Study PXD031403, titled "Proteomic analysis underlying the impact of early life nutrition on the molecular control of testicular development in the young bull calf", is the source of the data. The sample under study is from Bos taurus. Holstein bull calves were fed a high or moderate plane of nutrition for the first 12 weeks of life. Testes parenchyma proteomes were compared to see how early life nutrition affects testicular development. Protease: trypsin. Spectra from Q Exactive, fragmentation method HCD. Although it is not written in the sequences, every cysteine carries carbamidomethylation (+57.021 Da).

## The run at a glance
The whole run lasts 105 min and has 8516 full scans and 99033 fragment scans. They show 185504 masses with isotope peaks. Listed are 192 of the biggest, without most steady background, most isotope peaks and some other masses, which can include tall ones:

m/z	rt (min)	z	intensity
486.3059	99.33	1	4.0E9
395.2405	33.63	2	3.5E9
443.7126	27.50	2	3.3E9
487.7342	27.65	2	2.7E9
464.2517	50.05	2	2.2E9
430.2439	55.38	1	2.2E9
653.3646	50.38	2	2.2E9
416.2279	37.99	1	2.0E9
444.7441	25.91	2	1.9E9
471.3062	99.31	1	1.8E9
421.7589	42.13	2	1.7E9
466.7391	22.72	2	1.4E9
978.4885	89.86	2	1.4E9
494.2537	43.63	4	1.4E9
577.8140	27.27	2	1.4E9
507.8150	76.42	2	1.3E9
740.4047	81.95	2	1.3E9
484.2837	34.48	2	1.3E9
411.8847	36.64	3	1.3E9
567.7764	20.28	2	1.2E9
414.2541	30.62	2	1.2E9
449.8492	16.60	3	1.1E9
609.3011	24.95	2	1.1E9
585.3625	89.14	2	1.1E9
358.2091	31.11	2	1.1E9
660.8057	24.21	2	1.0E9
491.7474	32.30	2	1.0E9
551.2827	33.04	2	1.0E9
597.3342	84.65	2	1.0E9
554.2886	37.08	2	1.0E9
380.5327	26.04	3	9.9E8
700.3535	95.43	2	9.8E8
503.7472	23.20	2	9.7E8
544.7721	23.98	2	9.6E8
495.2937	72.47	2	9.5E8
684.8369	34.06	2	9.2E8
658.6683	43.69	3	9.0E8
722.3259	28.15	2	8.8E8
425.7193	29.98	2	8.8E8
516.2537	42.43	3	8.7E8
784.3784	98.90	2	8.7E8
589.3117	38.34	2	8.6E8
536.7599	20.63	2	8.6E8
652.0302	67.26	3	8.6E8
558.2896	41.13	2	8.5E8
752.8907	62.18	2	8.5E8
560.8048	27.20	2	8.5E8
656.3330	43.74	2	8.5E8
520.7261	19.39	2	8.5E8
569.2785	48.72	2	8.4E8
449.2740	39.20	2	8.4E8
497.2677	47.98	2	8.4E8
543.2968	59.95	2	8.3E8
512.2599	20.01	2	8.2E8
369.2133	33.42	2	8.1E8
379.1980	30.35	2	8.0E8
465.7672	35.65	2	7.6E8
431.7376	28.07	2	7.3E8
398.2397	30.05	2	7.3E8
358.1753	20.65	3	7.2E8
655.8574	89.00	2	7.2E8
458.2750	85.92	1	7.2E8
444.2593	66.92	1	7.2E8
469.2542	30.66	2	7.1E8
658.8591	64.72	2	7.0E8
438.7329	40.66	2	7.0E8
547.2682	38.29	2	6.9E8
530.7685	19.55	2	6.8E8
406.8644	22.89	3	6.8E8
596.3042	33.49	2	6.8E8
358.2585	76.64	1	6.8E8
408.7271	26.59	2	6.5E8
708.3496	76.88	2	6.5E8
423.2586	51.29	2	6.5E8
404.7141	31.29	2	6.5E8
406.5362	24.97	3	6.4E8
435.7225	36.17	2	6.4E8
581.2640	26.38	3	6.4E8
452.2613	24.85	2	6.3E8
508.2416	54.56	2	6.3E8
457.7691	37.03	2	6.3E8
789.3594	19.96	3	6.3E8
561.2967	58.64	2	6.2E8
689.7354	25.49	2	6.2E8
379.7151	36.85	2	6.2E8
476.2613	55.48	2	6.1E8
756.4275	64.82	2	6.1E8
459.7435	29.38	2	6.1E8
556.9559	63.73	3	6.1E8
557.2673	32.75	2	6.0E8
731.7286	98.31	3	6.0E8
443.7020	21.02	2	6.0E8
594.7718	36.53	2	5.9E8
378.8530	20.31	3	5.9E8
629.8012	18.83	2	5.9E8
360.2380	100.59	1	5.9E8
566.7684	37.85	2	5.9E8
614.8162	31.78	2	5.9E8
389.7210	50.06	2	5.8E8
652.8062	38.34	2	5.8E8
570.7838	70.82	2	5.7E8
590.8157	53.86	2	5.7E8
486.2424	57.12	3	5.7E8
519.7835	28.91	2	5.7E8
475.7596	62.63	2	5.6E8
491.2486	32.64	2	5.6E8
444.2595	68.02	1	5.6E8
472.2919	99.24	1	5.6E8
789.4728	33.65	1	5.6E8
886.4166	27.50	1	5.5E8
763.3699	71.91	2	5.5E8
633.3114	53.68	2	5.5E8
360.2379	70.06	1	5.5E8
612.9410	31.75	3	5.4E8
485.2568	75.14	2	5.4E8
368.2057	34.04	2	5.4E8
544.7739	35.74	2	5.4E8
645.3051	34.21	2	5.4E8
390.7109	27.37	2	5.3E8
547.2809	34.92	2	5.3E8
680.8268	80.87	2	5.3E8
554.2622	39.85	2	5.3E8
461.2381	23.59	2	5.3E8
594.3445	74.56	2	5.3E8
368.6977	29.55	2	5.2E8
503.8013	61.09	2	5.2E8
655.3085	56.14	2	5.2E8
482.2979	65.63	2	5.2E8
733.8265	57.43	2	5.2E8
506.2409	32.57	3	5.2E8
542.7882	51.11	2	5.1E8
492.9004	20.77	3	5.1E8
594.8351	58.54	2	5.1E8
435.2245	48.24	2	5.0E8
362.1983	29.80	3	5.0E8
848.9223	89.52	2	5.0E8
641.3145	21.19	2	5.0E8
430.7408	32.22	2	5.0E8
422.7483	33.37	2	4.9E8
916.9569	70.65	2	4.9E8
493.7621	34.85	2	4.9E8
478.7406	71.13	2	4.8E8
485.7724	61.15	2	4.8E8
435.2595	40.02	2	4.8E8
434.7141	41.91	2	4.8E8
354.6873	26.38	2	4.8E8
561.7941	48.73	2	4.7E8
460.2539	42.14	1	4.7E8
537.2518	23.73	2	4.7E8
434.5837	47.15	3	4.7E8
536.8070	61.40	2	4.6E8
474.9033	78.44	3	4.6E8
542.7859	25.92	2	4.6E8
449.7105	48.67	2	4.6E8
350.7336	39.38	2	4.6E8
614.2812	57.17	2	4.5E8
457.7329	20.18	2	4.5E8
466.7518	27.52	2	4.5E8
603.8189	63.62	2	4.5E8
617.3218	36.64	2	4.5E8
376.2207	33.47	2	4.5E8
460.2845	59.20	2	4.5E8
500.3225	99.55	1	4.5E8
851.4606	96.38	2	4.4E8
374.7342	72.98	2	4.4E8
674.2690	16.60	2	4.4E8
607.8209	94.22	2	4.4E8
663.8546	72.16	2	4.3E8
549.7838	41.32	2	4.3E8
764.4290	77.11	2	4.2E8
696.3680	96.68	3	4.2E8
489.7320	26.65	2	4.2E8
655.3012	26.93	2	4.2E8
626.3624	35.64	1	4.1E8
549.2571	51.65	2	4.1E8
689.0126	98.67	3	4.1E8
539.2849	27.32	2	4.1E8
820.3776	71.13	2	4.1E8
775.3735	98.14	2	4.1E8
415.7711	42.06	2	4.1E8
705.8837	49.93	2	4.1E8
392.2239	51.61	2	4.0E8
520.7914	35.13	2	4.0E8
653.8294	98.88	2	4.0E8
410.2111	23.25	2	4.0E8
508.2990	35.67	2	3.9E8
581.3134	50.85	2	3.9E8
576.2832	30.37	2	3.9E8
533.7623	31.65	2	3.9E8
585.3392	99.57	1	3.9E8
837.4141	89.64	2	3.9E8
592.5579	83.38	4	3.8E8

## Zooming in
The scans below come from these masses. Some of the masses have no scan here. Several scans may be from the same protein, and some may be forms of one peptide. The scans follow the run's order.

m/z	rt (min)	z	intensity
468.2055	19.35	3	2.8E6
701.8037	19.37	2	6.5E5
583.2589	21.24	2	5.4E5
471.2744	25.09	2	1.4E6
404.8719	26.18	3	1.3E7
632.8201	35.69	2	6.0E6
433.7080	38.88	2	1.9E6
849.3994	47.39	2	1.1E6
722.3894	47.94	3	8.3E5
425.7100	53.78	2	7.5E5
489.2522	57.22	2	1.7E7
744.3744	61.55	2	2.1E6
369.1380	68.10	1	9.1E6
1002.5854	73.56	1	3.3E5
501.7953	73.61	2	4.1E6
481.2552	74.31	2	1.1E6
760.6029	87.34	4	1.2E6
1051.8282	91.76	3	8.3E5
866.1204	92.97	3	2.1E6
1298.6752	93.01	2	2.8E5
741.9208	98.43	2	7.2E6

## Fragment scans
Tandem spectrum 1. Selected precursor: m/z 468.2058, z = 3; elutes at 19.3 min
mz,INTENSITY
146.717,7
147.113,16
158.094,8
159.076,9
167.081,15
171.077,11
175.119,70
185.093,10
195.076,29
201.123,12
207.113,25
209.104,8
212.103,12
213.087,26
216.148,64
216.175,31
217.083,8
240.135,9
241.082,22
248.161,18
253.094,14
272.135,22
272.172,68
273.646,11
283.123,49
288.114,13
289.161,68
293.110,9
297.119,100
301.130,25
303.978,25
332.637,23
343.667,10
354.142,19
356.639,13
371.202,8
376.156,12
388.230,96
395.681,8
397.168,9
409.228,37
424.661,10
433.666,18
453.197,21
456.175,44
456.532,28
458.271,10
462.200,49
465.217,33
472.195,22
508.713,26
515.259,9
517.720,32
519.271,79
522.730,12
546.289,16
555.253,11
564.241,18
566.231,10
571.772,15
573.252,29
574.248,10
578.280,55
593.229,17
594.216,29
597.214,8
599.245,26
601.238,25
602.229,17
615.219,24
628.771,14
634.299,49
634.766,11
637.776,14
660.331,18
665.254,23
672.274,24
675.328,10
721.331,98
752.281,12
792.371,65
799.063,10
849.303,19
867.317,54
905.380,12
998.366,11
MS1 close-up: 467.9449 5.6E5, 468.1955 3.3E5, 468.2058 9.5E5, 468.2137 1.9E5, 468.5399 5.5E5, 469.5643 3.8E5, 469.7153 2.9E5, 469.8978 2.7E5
Possible identities:
- QETDHASDMVNR (very high)
Source protein: IQ motif containing GTPase activating protein 2 (IQGAP2, A0AAA9TLU6)
Peaks accounted for: 158.094 y1-NH3 | 159.076 AS internal | 175.119 y1 | 209.104 HA internal | 217.083 TD internal | 241.082 b2-NH3 | 253.094 DH internal | 272.135 y2-NH3 | 289.161 y2 | 297.119 b5-H2O++ | 332.637 b6-H2O++ | 354.142 TDH internal | 371.202 y3-NH3 | 376.156 b7-H2O++ | 388.230 y3 | 433.666 b8-H2O++ | 456.175 b4-H2O | 462.200 precursor-H2O+++ | 465.217 y8++ | 519.271 y4 | 522.730 y9++ | 573.252 y10++ | 593.229 b5-H2O | 594.216 b5-NH3 | 628.771 y11-H2O++ | 634.299 y5 | 637.776 y11++ | 665.254 b6-NH3 | 721.331 y6 | 752.281 b7-NH3 | 792.371 y7 | 867.317 b8-NH3
Apparently also in the isolation window: HYNGEAYEDDEHHPR, charge 4, m/z 467.94; its peaks: 272.172 y2 | 301.130 b2 | 409.228 y3 | 472.195 b4 | 546.289 y4 | 601.238 b5 | 672.274 b6 | 675.328 y5

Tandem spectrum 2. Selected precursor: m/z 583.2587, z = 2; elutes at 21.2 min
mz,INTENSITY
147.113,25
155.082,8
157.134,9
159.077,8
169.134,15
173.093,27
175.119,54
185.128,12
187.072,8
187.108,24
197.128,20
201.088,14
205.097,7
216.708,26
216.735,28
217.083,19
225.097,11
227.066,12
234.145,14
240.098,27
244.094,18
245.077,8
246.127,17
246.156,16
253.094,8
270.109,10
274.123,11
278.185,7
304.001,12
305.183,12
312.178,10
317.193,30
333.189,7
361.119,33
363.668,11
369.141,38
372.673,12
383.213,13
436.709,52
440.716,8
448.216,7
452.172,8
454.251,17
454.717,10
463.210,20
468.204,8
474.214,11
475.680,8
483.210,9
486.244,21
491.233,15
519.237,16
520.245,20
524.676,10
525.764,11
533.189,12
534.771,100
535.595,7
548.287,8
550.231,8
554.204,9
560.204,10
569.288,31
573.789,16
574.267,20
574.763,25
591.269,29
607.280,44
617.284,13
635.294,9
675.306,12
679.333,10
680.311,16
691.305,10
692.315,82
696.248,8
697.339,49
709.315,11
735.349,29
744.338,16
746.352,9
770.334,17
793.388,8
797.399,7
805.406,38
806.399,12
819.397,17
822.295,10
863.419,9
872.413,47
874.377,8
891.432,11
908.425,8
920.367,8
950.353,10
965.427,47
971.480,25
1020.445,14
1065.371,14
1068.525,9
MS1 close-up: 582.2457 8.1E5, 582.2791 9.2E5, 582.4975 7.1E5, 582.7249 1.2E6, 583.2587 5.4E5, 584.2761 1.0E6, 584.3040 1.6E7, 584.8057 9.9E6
Possible identities:
- AECLTQCGAR (very high)
Source protein: procollagen-proline 3-dioxygenase (P3H3, A0AAA9T1J2)
Peaks accounted for: 173.093 a2 | 175.119 y1 | 201.088 b2 | 246.156 y2 | 361.119 b3 | 463.210 y4 | 474.214 y8-H2O++ | 591.269 y5 | 692.315 y6 | 805.406 y7 | 920.367 b8 | 965.427 y8

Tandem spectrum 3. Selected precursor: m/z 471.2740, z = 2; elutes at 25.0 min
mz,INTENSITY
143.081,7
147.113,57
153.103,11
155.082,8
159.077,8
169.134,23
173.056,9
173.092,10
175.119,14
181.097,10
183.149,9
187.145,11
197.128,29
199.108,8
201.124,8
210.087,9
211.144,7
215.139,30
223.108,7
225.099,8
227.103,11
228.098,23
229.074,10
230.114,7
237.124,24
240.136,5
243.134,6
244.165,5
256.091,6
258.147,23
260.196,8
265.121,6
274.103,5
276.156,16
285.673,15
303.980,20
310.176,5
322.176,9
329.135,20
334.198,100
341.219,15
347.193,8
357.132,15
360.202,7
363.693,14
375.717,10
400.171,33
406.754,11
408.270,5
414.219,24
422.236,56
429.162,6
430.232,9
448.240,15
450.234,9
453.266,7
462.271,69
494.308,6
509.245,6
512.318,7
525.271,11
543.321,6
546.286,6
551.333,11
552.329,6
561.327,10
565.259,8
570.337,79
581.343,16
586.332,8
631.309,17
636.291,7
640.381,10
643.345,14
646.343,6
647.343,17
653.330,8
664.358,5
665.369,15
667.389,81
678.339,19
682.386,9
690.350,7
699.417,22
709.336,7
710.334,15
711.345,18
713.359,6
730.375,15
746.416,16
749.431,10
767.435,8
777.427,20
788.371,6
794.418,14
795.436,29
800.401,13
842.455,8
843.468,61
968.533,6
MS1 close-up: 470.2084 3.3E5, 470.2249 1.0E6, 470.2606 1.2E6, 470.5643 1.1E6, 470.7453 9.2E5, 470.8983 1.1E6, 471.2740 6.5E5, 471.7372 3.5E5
Possible identities:
- ELLRGPEK (very high)
Source protein: procollagen-proline 3-dioxygenase (P3H3, A0AAA9T1J2)
Peaks accounted for: 147.113 y1 | 215.139 a2 | 243.134 b2 | 258.147 y2-H2O | 276.156 y2 | 406.754 y7++ | 430.232 y4 | 462.271 precursor-H2O++ | 494.308 b4-H2O | 512.318 b4 | 551.333 b5-H2O | 586.332 y5 | 682.386 y6-NH3 | 699.417 y6 | 777.427 b7-H2O | 795.436 b7

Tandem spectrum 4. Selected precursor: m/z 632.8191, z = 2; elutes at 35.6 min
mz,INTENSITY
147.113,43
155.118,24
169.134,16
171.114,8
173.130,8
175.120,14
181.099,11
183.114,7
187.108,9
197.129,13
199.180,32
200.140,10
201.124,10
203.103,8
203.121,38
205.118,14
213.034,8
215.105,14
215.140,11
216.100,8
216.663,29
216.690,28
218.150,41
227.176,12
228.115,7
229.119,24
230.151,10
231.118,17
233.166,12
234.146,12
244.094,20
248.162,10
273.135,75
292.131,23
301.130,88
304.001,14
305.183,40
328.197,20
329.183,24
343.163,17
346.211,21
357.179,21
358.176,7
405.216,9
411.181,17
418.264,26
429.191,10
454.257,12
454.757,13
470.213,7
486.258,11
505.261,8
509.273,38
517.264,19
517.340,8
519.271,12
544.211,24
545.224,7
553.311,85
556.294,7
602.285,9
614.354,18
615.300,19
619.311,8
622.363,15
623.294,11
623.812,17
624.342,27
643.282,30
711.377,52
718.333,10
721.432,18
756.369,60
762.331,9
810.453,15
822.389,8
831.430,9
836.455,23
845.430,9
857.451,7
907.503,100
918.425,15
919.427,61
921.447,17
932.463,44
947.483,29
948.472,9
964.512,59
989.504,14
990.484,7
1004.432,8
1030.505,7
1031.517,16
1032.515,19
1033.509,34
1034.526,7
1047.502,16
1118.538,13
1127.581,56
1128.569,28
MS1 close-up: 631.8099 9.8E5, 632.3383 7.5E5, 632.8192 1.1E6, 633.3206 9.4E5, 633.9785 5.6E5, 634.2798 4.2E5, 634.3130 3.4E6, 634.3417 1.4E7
Possible identities:
- HYQDVLYQAK (very high)
Source protein: IQ motif containing GTPase activating protein 2 (IQGAP2, A0AAA9TLU6)
Peaks accounted for: 147.113 y1 | 200.140 y2-H2O | 201.124 y2-NH3 | 218.150 y2 | 273.135 a2 | 301.130 b2 | 328.197 y3-H2O | 329.183 y3-NH3 | 343.163 QDV internal | 346.211 y3 | 405.216 LYQ internal | 411.181 b3-H2O | 429.191 b3 | 509.273 y4 | 544.211 b4 | 622.363 y5 | 623.812 precursor-H2O++ | 643.282 b5 | 721.432 y6 | 756.369 b6 | 836.455 y7 | 919.427 b7 | 947.483 y8-NH3 | 964.512 y8 | 1047.502 b8 | 1118.538 b9 | 1127.581 y9
Apparently also in the isolation window: LDQPVSAPPSPR, charge 2, m/z 632.34; its peaks: 175.120 y1 | 229.119 b2 | 357.179 b3 | 553.311 y5 | 711.377 y7 | 810.453 y8 | 907.503 y9

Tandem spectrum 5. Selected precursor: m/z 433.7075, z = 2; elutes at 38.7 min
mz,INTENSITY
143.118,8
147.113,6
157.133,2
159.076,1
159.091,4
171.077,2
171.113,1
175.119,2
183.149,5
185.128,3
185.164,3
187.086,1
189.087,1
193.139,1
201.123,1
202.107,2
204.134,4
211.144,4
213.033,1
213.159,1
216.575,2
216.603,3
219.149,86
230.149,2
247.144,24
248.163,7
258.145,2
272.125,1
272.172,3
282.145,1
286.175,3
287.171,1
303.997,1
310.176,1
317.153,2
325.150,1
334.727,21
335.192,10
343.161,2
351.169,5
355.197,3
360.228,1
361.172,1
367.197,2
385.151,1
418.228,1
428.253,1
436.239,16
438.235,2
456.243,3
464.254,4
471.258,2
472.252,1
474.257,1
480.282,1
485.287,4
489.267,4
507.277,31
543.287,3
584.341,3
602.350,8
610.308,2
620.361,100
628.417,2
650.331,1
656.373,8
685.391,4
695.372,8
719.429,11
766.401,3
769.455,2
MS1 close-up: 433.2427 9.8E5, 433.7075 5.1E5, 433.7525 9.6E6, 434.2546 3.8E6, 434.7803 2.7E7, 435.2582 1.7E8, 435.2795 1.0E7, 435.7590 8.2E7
Possible identities:
- ESWLM[Oxidation]GK (high)
Source protein: IQ motif containing GTPase activating protein 2 (IQGAP2, A0AAA9TLU6)
Peaks accounted for: 147.113 y1 | 159.091 Imm-W | 189.087 a2 | 204.134 y2 | 287.171 y3-CH4SO | 317.153 y5-NH3++ | 351.169 y3 | 385.151 b3-H2O | 464.254 y4 | 650.331 y5
Apparently also in the isolation window: FVIATSTK, charge 2, m/z 433.75; its peaks: 247.144 b2 | 248.163 y2 | 335.192 y3 | 360.228 b3 | 436.239 y4 | 507.277 y5 | 620.361 y6 | 719.429 y7

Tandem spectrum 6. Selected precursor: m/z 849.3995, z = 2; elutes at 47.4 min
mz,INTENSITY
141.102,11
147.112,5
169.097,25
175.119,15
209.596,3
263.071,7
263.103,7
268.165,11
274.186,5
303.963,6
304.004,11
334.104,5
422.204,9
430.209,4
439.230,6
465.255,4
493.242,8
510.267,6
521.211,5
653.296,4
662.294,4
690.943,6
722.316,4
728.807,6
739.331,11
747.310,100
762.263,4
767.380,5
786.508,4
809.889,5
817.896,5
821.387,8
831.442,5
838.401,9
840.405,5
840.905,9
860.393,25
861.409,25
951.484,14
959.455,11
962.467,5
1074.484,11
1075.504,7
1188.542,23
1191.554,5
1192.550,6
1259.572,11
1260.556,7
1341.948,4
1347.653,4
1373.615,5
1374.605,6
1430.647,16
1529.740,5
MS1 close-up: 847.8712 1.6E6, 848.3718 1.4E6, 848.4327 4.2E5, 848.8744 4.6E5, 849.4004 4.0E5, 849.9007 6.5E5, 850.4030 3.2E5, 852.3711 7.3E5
Possible identities:
- PAVGNANDVIPECADR (very high)
Source protein: IQ motif containing GTPase activating protein 2 (IQGAP2, A0AAA9TLU6)
Peaks accounted for: 141.102 a2 | 169.097 b2 | 175.119 y1 | 268.165 b3 | 422.204 b5-NH3 | 439.230 b5 | 493.242 b6-NH3 | 510.267 b6 | 521.211 y4 | 722.316 b8-NH3 | 739.331 b8 | 747.310 y6 | 821.387 b9-NH3 | 838.401 b9 | 840.405 precursor-H2O++ | 840.905 precursor-H2O++ M+1 | 860.393 y7 | 951.484 b10 | 959.455 y8 | 1074.484 y9 | 1188.542 y10 | 1259.572 y11 | 1373.615 y12 | 1430.647 y13

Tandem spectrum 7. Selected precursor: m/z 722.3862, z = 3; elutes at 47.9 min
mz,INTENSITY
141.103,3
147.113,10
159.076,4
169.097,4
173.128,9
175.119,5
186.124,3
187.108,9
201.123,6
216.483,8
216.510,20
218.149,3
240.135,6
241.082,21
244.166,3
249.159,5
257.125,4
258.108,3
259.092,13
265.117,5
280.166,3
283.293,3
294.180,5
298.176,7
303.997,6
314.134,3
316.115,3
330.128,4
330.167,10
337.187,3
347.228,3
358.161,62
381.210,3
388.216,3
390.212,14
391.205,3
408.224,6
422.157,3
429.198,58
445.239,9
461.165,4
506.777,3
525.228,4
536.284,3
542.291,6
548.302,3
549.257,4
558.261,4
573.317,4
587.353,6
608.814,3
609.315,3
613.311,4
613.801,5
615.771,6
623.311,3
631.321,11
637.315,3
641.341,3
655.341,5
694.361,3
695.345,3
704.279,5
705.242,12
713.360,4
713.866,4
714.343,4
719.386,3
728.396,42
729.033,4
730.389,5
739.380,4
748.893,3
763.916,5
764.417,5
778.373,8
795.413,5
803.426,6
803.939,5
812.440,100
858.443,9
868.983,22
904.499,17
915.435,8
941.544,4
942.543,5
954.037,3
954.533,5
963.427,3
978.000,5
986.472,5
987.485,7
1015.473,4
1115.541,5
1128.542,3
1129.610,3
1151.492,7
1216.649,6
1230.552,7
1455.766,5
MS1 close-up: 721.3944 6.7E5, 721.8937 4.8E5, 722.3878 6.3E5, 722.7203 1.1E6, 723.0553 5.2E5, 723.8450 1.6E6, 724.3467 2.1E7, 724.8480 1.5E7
Possible identities:
- [Acetyl]-SEVALPAPAASTSPEKPSAGKK (very high)
Source protein: Histone H1.1 (H1-1, G3N131)
Peaks accounted for: 141.103 PA-CO internal | 147.113 y1 | 159.076 AS internal | 169.097 PA internal | 186.124 GK internal | 240.135 APA internal | 241.082 b2-H2O | 259.092 b2 | 294.180 y6++ | 314.134 SPE internal | 330.167 a3 | 337.187 PAPA internal | 358.161 b3 | 408.224 PAPAA internal | 429.198 b4 | 587.353 y6 | 719.386 y15-H2O++ | 728.396 y15++ | 763.916 y16++ | 764.417 y16++ M+1 | 803.426 y17-H2O++ | 812.440 y17++ | 868.983 y18++ | 904.499 y19++ | 941.544 y9 | 954.037 y20++ | 954.533 y20++ M+1 | 1129.610 y11 | 1216.649 y12 | 1455.766 y15
Apparently also in the isolation window: SLQQEGAVWGPSGK, charge 2, m/z 722.37; its peaks: 201.123 b2 | 445.239 y5 | 631.321 y6 | 714.343 b7 | 730.389 y7 | 858.443 y9 | 987.485 y10

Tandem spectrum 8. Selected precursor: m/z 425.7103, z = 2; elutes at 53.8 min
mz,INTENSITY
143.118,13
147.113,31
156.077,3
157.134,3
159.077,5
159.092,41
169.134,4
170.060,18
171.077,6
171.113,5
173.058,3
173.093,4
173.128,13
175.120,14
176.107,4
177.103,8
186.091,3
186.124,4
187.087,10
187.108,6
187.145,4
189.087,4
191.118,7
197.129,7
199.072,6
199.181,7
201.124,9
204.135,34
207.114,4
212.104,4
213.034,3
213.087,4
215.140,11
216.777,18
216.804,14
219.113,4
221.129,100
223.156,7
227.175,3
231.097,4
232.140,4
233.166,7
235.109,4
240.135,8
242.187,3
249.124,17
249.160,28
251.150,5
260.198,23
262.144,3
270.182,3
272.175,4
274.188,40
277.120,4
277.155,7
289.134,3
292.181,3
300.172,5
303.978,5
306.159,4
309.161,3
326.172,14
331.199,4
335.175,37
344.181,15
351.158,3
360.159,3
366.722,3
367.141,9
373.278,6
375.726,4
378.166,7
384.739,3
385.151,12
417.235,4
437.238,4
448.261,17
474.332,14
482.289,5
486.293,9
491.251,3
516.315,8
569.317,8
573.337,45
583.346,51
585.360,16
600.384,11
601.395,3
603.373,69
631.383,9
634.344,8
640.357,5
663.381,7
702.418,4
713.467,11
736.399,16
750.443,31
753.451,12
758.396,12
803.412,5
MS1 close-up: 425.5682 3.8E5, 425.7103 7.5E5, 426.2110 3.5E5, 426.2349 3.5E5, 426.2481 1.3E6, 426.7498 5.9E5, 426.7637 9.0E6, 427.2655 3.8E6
Against scan 5, the neutral mass is about 15.99 Da lighter. The peaks in common include that scan's y1 and y2. Shifted by that mass: that scan's y3 to 335.175, y4 to 448.261, y5 to 634.344.
Possible identities:
- ESWLMGK (high)
Source protein: IQ motif containing GTPase activating protein 2 (IQGAP2, A0AAA9TLU6)
Peaks accounted for: 147.113 y1 | 159.092 Imm-W | 186.124 y2-H2O | 187.108 y2-NH3 | 189.087 a2 | 199.072 b2-H2O | 204.135 y2 | 309.161 y5-NH3++ | 335.175 y3 | 385.151 b3-H2O | 448.261 y4 | 634.344 y5

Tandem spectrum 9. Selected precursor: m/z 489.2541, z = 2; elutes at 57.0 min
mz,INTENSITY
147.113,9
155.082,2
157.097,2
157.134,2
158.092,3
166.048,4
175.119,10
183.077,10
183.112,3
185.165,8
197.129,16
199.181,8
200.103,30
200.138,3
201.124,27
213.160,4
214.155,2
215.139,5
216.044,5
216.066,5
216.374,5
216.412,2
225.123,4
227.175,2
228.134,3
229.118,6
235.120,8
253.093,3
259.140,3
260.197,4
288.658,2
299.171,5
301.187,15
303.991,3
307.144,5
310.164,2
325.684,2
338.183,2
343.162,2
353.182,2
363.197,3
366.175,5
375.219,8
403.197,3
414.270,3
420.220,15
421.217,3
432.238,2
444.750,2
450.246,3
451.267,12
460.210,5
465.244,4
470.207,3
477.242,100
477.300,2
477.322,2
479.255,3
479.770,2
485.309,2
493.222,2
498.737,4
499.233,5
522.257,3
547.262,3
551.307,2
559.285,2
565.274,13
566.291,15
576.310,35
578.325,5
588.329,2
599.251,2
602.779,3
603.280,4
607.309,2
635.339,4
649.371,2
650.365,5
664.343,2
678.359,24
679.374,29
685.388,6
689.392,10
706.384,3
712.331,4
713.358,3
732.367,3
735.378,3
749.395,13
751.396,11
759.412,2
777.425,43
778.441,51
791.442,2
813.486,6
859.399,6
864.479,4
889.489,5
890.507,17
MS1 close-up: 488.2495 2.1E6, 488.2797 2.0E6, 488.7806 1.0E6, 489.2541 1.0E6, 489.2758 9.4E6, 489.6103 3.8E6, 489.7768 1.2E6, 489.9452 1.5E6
Possible identities:
- DLNLM[Oxidation]DIK (high)
Source protein: IQ motif containing GTPase activating protein 2 (IQGAP2, A0AAA9TLU6)
Peaks accounted for: 147.113 y1 | 201.124 a2 | 229.118 b2 | 260.197 y2 | 343.162 b3 | 375.219 y3 | 522.257 y4 | 603.280 b5 | 635.339 y5 | 685.388 y6-CH4SO | 732.367 y6-NH3 | 749.395 y6
Apparently also in the isolation window: EIQPHFLEYCK, charge 3, m/z 488.57; its peaks: 307.144 y2 | 470.207 y3 | 599.251 y4 | 712.331 y5 | 859.399 y6

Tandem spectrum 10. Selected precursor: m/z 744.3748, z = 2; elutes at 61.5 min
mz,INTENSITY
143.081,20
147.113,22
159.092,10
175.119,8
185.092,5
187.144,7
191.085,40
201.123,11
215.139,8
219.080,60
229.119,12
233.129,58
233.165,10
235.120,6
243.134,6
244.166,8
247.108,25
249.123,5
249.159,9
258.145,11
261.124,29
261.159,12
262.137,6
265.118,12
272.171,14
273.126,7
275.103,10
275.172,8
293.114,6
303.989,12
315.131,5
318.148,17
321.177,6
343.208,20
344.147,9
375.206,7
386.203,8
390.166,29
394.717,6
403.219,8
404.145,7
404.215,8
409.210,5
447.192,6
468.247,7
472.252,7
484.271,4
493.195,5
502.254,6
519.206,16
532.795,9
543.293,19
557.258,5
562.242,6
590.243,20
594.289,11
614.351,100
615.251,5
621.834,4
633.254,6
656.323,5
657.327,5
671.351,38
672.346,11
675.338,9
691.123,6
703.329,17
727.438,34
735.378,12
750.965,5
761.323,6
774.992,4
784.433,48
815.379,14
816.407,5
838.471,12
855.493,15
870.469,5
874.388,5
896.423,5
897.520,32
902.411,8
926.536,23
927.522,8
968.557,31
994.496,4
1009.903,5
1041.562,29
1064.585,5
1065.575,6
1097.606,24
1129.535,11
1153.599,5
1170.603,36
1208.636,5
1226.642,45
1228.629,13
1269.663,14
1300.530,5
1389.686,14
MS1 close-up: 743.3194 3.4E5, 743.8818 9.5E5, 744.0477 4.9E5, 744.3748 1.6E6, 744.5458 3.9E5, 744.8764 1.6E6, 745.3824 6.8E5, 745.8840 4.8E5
Possible identities:
- SMVEDAQLPLEQK (very high)
Source protein: IQ motif containing GTPase activating protein 2 (IQGAP2, A0AAA9TLU6)
Peaks accounted for: 147.113 y1 | 191.085 a2 | 219.080 b2 | 258.145 y2-NH3 | 275.172 y2 | 315.131 DAQ internal | 318.148 b3 | 344.147 VED internal | 386.203 y3-H2O | 404.215 y3 | 447.192 b4 | 468.247 PLEQ internal | 614.351 y5 | 615.251 b6-H2O | 633.254 b6 | 727.438 y6 | 735.378 precursor-H2O++ | 761.323 b7 | 838.471 y7-NH3 | 855.493 y7 | 874.388 b8 | 926.536 y8 | 1041.562 y9 | 1170.603 y10 | 1269.663 y11

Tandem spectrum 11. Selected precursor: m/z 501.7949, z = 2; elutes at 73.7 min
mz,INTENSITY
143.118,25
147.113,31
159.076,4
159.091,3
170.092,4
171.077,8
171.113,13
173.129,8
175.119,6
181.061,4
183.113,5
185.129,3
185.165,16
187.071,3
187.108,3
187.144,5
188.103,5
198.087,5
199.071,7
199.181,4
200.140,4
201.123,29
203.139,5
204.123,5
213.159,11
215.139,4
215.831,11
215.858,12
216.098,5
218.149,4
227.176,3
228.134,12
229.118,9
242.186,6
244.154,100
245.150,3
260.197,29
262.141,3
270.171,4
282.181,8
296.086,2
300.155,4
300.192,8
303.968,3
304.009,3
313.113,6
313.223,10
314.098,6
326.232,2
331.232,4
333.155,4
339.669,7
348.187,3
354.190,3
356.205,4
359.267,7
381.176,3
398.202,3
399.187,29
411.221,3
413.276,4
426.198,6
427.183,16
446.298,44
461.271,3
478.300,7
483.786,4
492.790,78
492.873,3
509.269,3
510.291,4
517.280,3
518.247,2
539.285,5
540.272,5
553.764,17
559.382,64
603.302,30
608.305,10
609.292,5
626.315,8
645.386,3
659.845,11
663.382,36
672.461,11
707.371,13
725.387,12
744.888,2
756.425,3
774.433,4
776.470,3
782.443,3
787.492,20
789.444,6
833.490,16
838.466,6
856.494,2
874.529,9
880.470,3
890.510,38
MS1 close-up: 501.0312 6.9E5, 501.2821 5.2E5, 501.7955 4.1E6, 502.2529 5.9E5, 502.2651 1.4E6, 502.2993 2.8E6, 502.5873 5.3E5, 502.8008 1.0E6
Possible identities:
- QSDILSVLK (very high)
Source protein: IQ motif containing GTPase activating protein 2 (IQGAP2, A0AAA9TLU6)
Peaks accounted for: 147.113 y1 | 188.103 a2 | 198.087 b2-H2O | 199.071 b2-NH3 | 215.139 y4-NH3++ | 216.098 b2 | 242.186 y2-H2O | 260.197 y2 | 282.181 LSV-H2O internal | 300.192 LSV internal | 313.113 b3-H2O | 314.098 b3-NH3 | 359.267 y3 | 413.276 ILSV internal | 426.198 b4-H2O | 427.183 b4-NH3 | 446.298 y4 | 492.790 precursor-H2O++ | 539.285 b5-H2O | 540.272 b5-NH3 | 559.382 y5 | 626.315 b6-H2O | 672.461 y6 | 725.387 b7-H2O | 787.492 y7 | 838.466 b8-H2O | 874.529 y8

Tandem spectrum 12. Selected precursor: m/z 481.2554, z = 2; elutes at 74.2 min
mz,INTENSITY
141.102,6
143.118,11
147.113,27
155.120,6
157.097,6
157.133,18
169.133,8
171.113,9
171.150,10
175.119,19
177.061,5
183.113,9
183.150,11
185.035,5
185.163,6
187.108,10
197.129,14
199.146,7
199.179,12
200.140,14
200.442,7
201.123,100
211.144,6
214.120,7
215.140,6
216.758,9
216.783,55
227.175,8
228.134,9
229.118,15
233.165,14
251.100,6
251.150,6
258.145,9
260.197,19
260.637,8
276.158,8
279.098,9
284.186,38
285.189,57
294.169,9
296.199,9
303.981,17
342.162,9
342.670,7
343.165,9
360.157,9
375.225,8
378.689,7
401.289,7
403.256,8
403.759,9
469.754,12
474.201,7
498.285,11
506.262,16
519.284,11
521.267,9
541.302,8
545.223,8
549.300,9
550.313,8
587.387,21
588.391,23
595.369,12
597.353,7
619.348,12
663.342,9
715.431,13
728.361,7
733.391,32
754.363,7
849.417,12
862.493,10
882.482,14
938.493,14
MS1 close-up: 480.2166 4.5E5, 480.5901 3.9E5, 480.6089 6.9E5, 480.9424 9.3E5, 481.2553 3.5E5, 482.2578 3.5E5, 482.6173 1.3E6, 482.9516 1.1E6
Against scan 9, the neutral mass is about 16.00 Da lighter. Shared peaks include that scan's b2, b3, y1, y2 and y3. Moved by the same mass: scan 9's y4 to 506.262, y5 to 619.348, y6 to 733.391.
Possible identities:
- DLNLMDIK (very high)
Source protein: IQ motif containing GTPase activating protein 2 (IQGAP2, A0AAA9TLU6)
Peaks accounted for: 147.113 y1 | 201.123 a2 | 229.118 b2 | 260.197 y2 | 343.165 b3 | 360.157 LMD internal | 375.225 y3 | 474.201 NLMD internal | 506.262 y4 | 619.348 y5 | 733.391 y6

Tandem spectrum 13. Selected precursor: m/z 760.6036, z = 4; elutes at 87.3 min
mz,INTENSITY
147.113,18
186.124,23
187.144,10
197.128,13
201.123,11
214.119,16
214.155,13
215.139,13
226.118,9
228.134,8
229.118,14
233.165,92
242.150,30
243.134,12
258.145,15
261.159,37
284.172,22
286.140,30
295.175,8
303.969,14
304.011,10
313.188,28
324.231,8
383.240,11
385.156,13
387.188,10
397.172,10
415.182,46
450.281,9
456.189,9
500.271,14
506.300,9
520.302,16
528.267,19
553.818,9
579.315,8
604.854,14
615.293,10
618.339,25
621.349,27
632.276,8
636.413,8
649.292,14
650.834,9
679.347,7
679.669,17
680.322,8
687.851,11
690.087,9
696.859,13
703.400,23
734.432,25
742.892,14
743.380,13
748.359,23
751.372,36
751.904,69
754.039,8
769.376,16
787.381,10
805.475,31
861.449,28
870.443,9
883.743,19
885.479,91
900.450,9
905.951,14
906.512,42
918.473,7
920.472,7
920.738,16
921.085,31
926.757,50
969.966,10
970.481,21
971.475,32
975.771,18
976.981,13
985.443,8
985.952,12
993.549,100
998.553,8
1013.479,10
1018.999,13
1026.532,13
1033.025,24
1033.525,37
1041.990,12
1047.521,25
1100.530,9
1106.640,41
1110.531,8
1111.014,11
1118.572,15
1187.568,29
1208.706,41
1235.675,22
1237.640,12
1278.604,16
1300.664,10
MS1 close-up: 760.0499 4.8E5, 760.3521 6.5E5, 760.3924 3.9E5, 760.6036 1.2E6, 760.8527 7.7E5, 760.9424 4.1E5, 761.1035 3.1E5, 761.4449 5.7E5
Possible identities:
- LFEGENEHLSSMNSYLSETYQEFRK with an M+1 precursor (very high)
Source protein: IQ motif containing GTPase activating protein 2 (IQGAP2, A0AAA9TLU6)
Peaks accounted for: 147.113 y1 | 233.165 a2 | 261.159 b2 | 450.281 y3 | 579.315 y4 | 650.834 y10++ | 870.443 y6 | 883.743 y22+++ | 926.757 y23+++ | 971.475 y7 | 975.771 y24+++ | 985.443 y16++ | 985.952 y16++ M+1 | 1041.990 y17++ | 1100.530 y8 | 1110.531 y18++ | 1187.568 y9 | 1300.664 y10

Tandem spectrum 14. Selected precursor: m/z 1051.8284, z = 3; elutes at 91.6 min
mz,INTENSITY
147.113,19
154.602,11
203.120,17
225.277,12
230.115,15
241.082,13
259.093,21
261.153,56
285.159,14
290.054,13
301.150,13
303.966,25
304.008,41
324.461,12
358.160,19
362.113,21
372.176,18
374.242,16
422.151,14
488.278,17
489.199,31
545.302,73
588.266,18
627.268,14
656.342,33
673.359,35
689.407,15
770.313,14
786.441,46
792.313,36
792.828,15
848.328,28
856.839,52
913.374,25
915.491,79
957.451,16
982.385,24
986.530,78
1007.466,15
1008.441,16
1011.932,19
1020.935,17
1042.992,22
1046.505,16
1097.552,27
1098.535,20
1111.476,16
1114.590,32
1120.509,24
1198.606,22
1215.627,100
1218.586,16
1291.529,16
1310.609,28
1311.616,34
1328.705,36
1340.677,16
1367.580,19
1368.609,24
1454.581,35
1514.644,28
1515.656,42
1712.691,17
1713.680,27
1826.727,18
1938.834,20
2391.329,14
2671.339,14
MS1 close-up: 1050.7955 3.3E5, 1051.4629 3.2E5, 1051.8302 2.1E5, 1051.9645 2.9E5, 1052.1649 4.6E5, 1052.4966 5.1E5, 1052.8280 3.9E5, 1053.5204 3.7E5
Possible identities:
- SNCISEEERDAYEELLTQAEIQGNINK (very high)
Source protein: IQ motif containing GTPase activating protein 2 (IQGAP2, A0AAA9TLU6)
Peaks accounted for: 147.113 y1 | 230.115 TQ internal | 241.082 EE-H2O internal | 259.093 EE internal | 261.153 y2 | 301.150 TQA internal | 362.113 b3 | 372.176 EEL internal | 374.242 y3 | 422.151 YEE internal | 488.278 y4 | 545.302 y5 | 656.342 y6-NH3 | 673.359 y6 | 786.441 y7 | 792.313 b13++ | 848.328 b14-NH3++ | 856.839 b14++ | 913.374 b15++ | 915.491 y8 | 986.530 y9 | 1011.932 b17-NH3++ | 1097.552 y10-NH3 | 1111.476 b19-NH3++ | 1114.590 y10 | 1198.606 y11-NH3 | 1215.627 y11 | 1291.529 b11 | 1328.705 y12 | 1454.581 b12 | 1712.691 b14 | 1938.834 b16

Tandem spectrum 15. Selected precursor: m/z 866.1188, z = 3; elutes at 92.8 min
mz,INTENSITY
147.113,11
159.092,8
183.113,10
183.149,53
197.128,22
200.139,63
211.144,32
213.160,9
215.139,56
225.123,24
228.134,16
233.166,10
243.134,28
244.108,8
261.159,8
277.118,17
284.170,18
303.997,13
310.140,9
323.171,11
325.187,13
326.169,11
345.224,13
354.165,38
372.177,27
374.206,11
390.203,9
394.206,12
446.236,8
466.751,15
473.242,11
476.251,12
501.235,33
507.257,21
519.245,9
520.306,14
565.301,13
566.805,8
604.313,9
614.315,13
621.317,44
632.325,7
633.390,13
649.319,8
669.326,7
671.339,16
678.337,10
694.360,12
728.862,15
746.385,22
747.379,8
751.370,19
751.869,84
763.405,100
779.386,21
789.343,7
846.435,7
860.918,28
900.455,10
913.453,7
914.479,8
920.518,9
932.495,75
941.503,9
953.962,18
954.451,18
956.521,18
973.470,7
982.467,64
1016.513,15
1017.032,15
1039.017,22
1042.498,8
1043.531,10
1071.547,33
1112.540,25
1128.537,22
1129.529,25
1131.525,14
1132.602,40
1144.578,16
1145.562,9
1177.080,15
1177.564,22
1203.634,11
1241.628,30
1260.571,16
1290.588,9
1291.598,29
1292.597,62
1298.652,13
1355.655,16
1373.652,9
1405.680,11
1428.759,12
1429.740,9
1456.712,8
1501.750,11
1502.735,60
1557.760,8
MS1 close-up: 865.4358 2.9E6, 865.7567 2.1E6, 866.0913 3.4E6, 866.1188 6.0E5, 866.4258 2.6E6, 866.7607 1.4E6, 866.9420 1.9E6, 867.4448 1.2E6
Possible identities:
- EPPGLAPPSPGAPPQAPDLLYADGLR (high)
Source protein: procollagen-proline 3-dioxygenase (P3H3, A0AAA9T1J2)
Peaks accounted for: 345.224 y3 | 476.251 b5-H2O | 565.301 b6 | 566.805 y10++ | 694.360 y6 | 763.405 y14++ | 846.435 b9 | 920.518 y8 | 1016.513 y20++ | 1043.531 y21-NH3++ | 1071.547 b12 | 1132.602 y10 | 1203.634 y11 | 1428.759 y13

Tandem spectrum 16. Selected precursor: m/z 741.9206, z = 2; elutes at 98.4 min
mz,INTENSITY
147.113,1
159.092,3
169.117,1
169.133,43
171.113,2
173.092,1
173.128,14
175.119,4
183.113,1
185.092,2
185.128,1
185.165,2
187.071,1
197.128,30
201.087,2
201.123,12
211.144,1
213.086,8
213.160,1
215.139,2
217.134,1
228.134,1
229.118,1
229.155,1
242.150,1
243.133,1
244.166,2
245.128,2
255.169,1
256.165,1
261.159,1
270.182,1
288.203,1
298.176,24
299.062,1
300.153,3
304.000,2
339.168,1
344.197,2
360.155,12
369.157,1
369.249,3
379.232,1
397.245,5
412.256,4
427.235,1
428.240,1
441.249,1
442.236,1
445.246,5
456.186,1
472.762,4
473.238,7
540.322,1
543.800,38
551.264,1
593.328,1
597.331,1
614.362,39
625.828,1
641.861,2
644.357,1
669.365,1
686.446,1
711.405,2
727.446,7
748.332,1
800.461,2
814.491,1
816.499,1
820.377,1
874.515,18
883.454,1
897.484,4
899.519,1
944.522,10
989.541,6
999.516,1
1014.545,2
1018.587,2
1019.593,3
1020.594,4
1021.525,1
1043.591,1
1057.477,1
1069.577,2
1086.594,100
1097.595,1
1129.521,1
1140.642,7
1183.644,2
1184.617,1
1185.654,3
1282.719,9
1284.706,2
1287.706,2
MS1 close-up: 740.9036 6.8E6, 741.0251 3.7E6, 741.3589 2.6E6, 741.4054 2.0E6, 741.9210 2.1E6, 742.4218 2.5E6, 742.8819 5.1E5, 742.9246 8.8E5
Possible identities:
- SLPVPDFLPTQLR (very high)
Source protein: procollagen-proline 3-dioxygenase (P3H3, A0AAA9T1J2)
Peaks accounted for: 169.133 PV-CO internal | 173.128 a2 | 175.119 y1 | 183.113 b2-H2O | 185.092 PD-CO internal | 197.128 PV internal | 201.123 b2 | 211.144 LP internal | 213.086 PD internal | 242.150 QL internal | 261.159 FL internal | 270.182 a3 | 288.203 y2 | 298.176 b3 | 360.155 PDF internal | 369.249 a4 | 379.232 b4-H2O | 397.245 b4 | 473.238 PDFL internal | 543.800 y9++ | 597.331 y5-NH3 | 614.362 y5 | 641.861 y11++ | 669.365 PVPDFL internal | 727.446 y6 | 874.515 y7 | 989.541 y8 | 1069.577 y9-NH3 | 1086.594 y9 | 1185.654 y10 | 1282.719 y11
Apparently also in the isolation window: EAWSIWADIPAPK, charge 2, m/z 742.39; its peaks: 147.113 y1 | 201.087 b2 | 244.166 y2 | 412.256 y4 | 711.405 y7 | 897.484 y8 | 1097.595 y10

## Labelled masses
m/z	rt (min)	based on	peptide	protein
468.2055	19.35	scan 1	QETDHASDMVNR	IQGAP2
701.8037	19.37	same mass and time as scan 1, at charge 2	QETDHASDMVNR	IQGAP2
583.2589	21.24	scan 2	AECLTQCGAR	P3H3
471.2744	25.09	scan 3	ELLRGPEK	P3H3
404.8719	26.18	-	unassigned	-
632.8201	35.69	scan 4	HYQDVLYQAK	IQGAP2
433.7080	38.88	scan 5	ESWLM[Oxidation]GK	IQGAP2
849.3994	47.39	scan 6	PAVGNANDVIPECADR	IQGAP2
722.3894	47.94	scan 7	[Acetyl]-SEVALPAPAASTSPEKPSAGKK	H1-1
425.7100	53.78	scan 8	ESWLMGK	IQGAP2
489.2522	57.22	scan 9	DLNLM[Oxidation]DIK	IQGAP2
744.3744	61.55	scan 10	SMVEDAQLPLEQK	IQGAP2
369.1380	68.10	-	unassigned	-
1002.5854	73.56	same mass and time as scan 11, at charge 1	QSDILSVLK	IQGAP2
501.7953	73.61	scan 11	QSDILSVLK	IQGAP2
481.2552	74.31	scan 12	DLNLMDIK	IQGAP2
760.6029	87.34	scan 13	LFEGENEHLSSMNSYLSETYQEFRK with an M+1 precursor	IQGAP2
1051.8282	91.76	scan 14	SNCISEEERDAYEELLTQAEIQGNINK	IQGAP2
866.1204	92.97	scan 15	EPPGLAPPSPGAPPQAPDLLYADGLR	P3H3
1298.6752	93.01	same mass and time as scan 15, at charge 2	EPPGLAPPSPGAPPQAPDLLYADGLR	P3H3
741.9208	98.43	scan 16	SLPVPDFLPTQLR	P3H3

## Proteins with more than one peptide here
- Scans 1, 4, 5, 6, 8, 9, 10, 11, 12, 13 and 14: 9 peptides of IQ motif containing GTPase activating protein 2 (IQGAP2, A0AAA9TLU6). These scans cover residues 278-304, 497-506, 558-582, 636-642, 828-835, 1157-1181, 1335-1346 and 1362-1374 of its 1579 residues.
- Scans 2, 3, 15 and 16: 4 peptides of procollagen-proline 3-dioxygenase (P3H3, A0AAA9T1J2). These scans cover residues 21-46, 114-123, 300-312 and 707-714 of its 751 residues.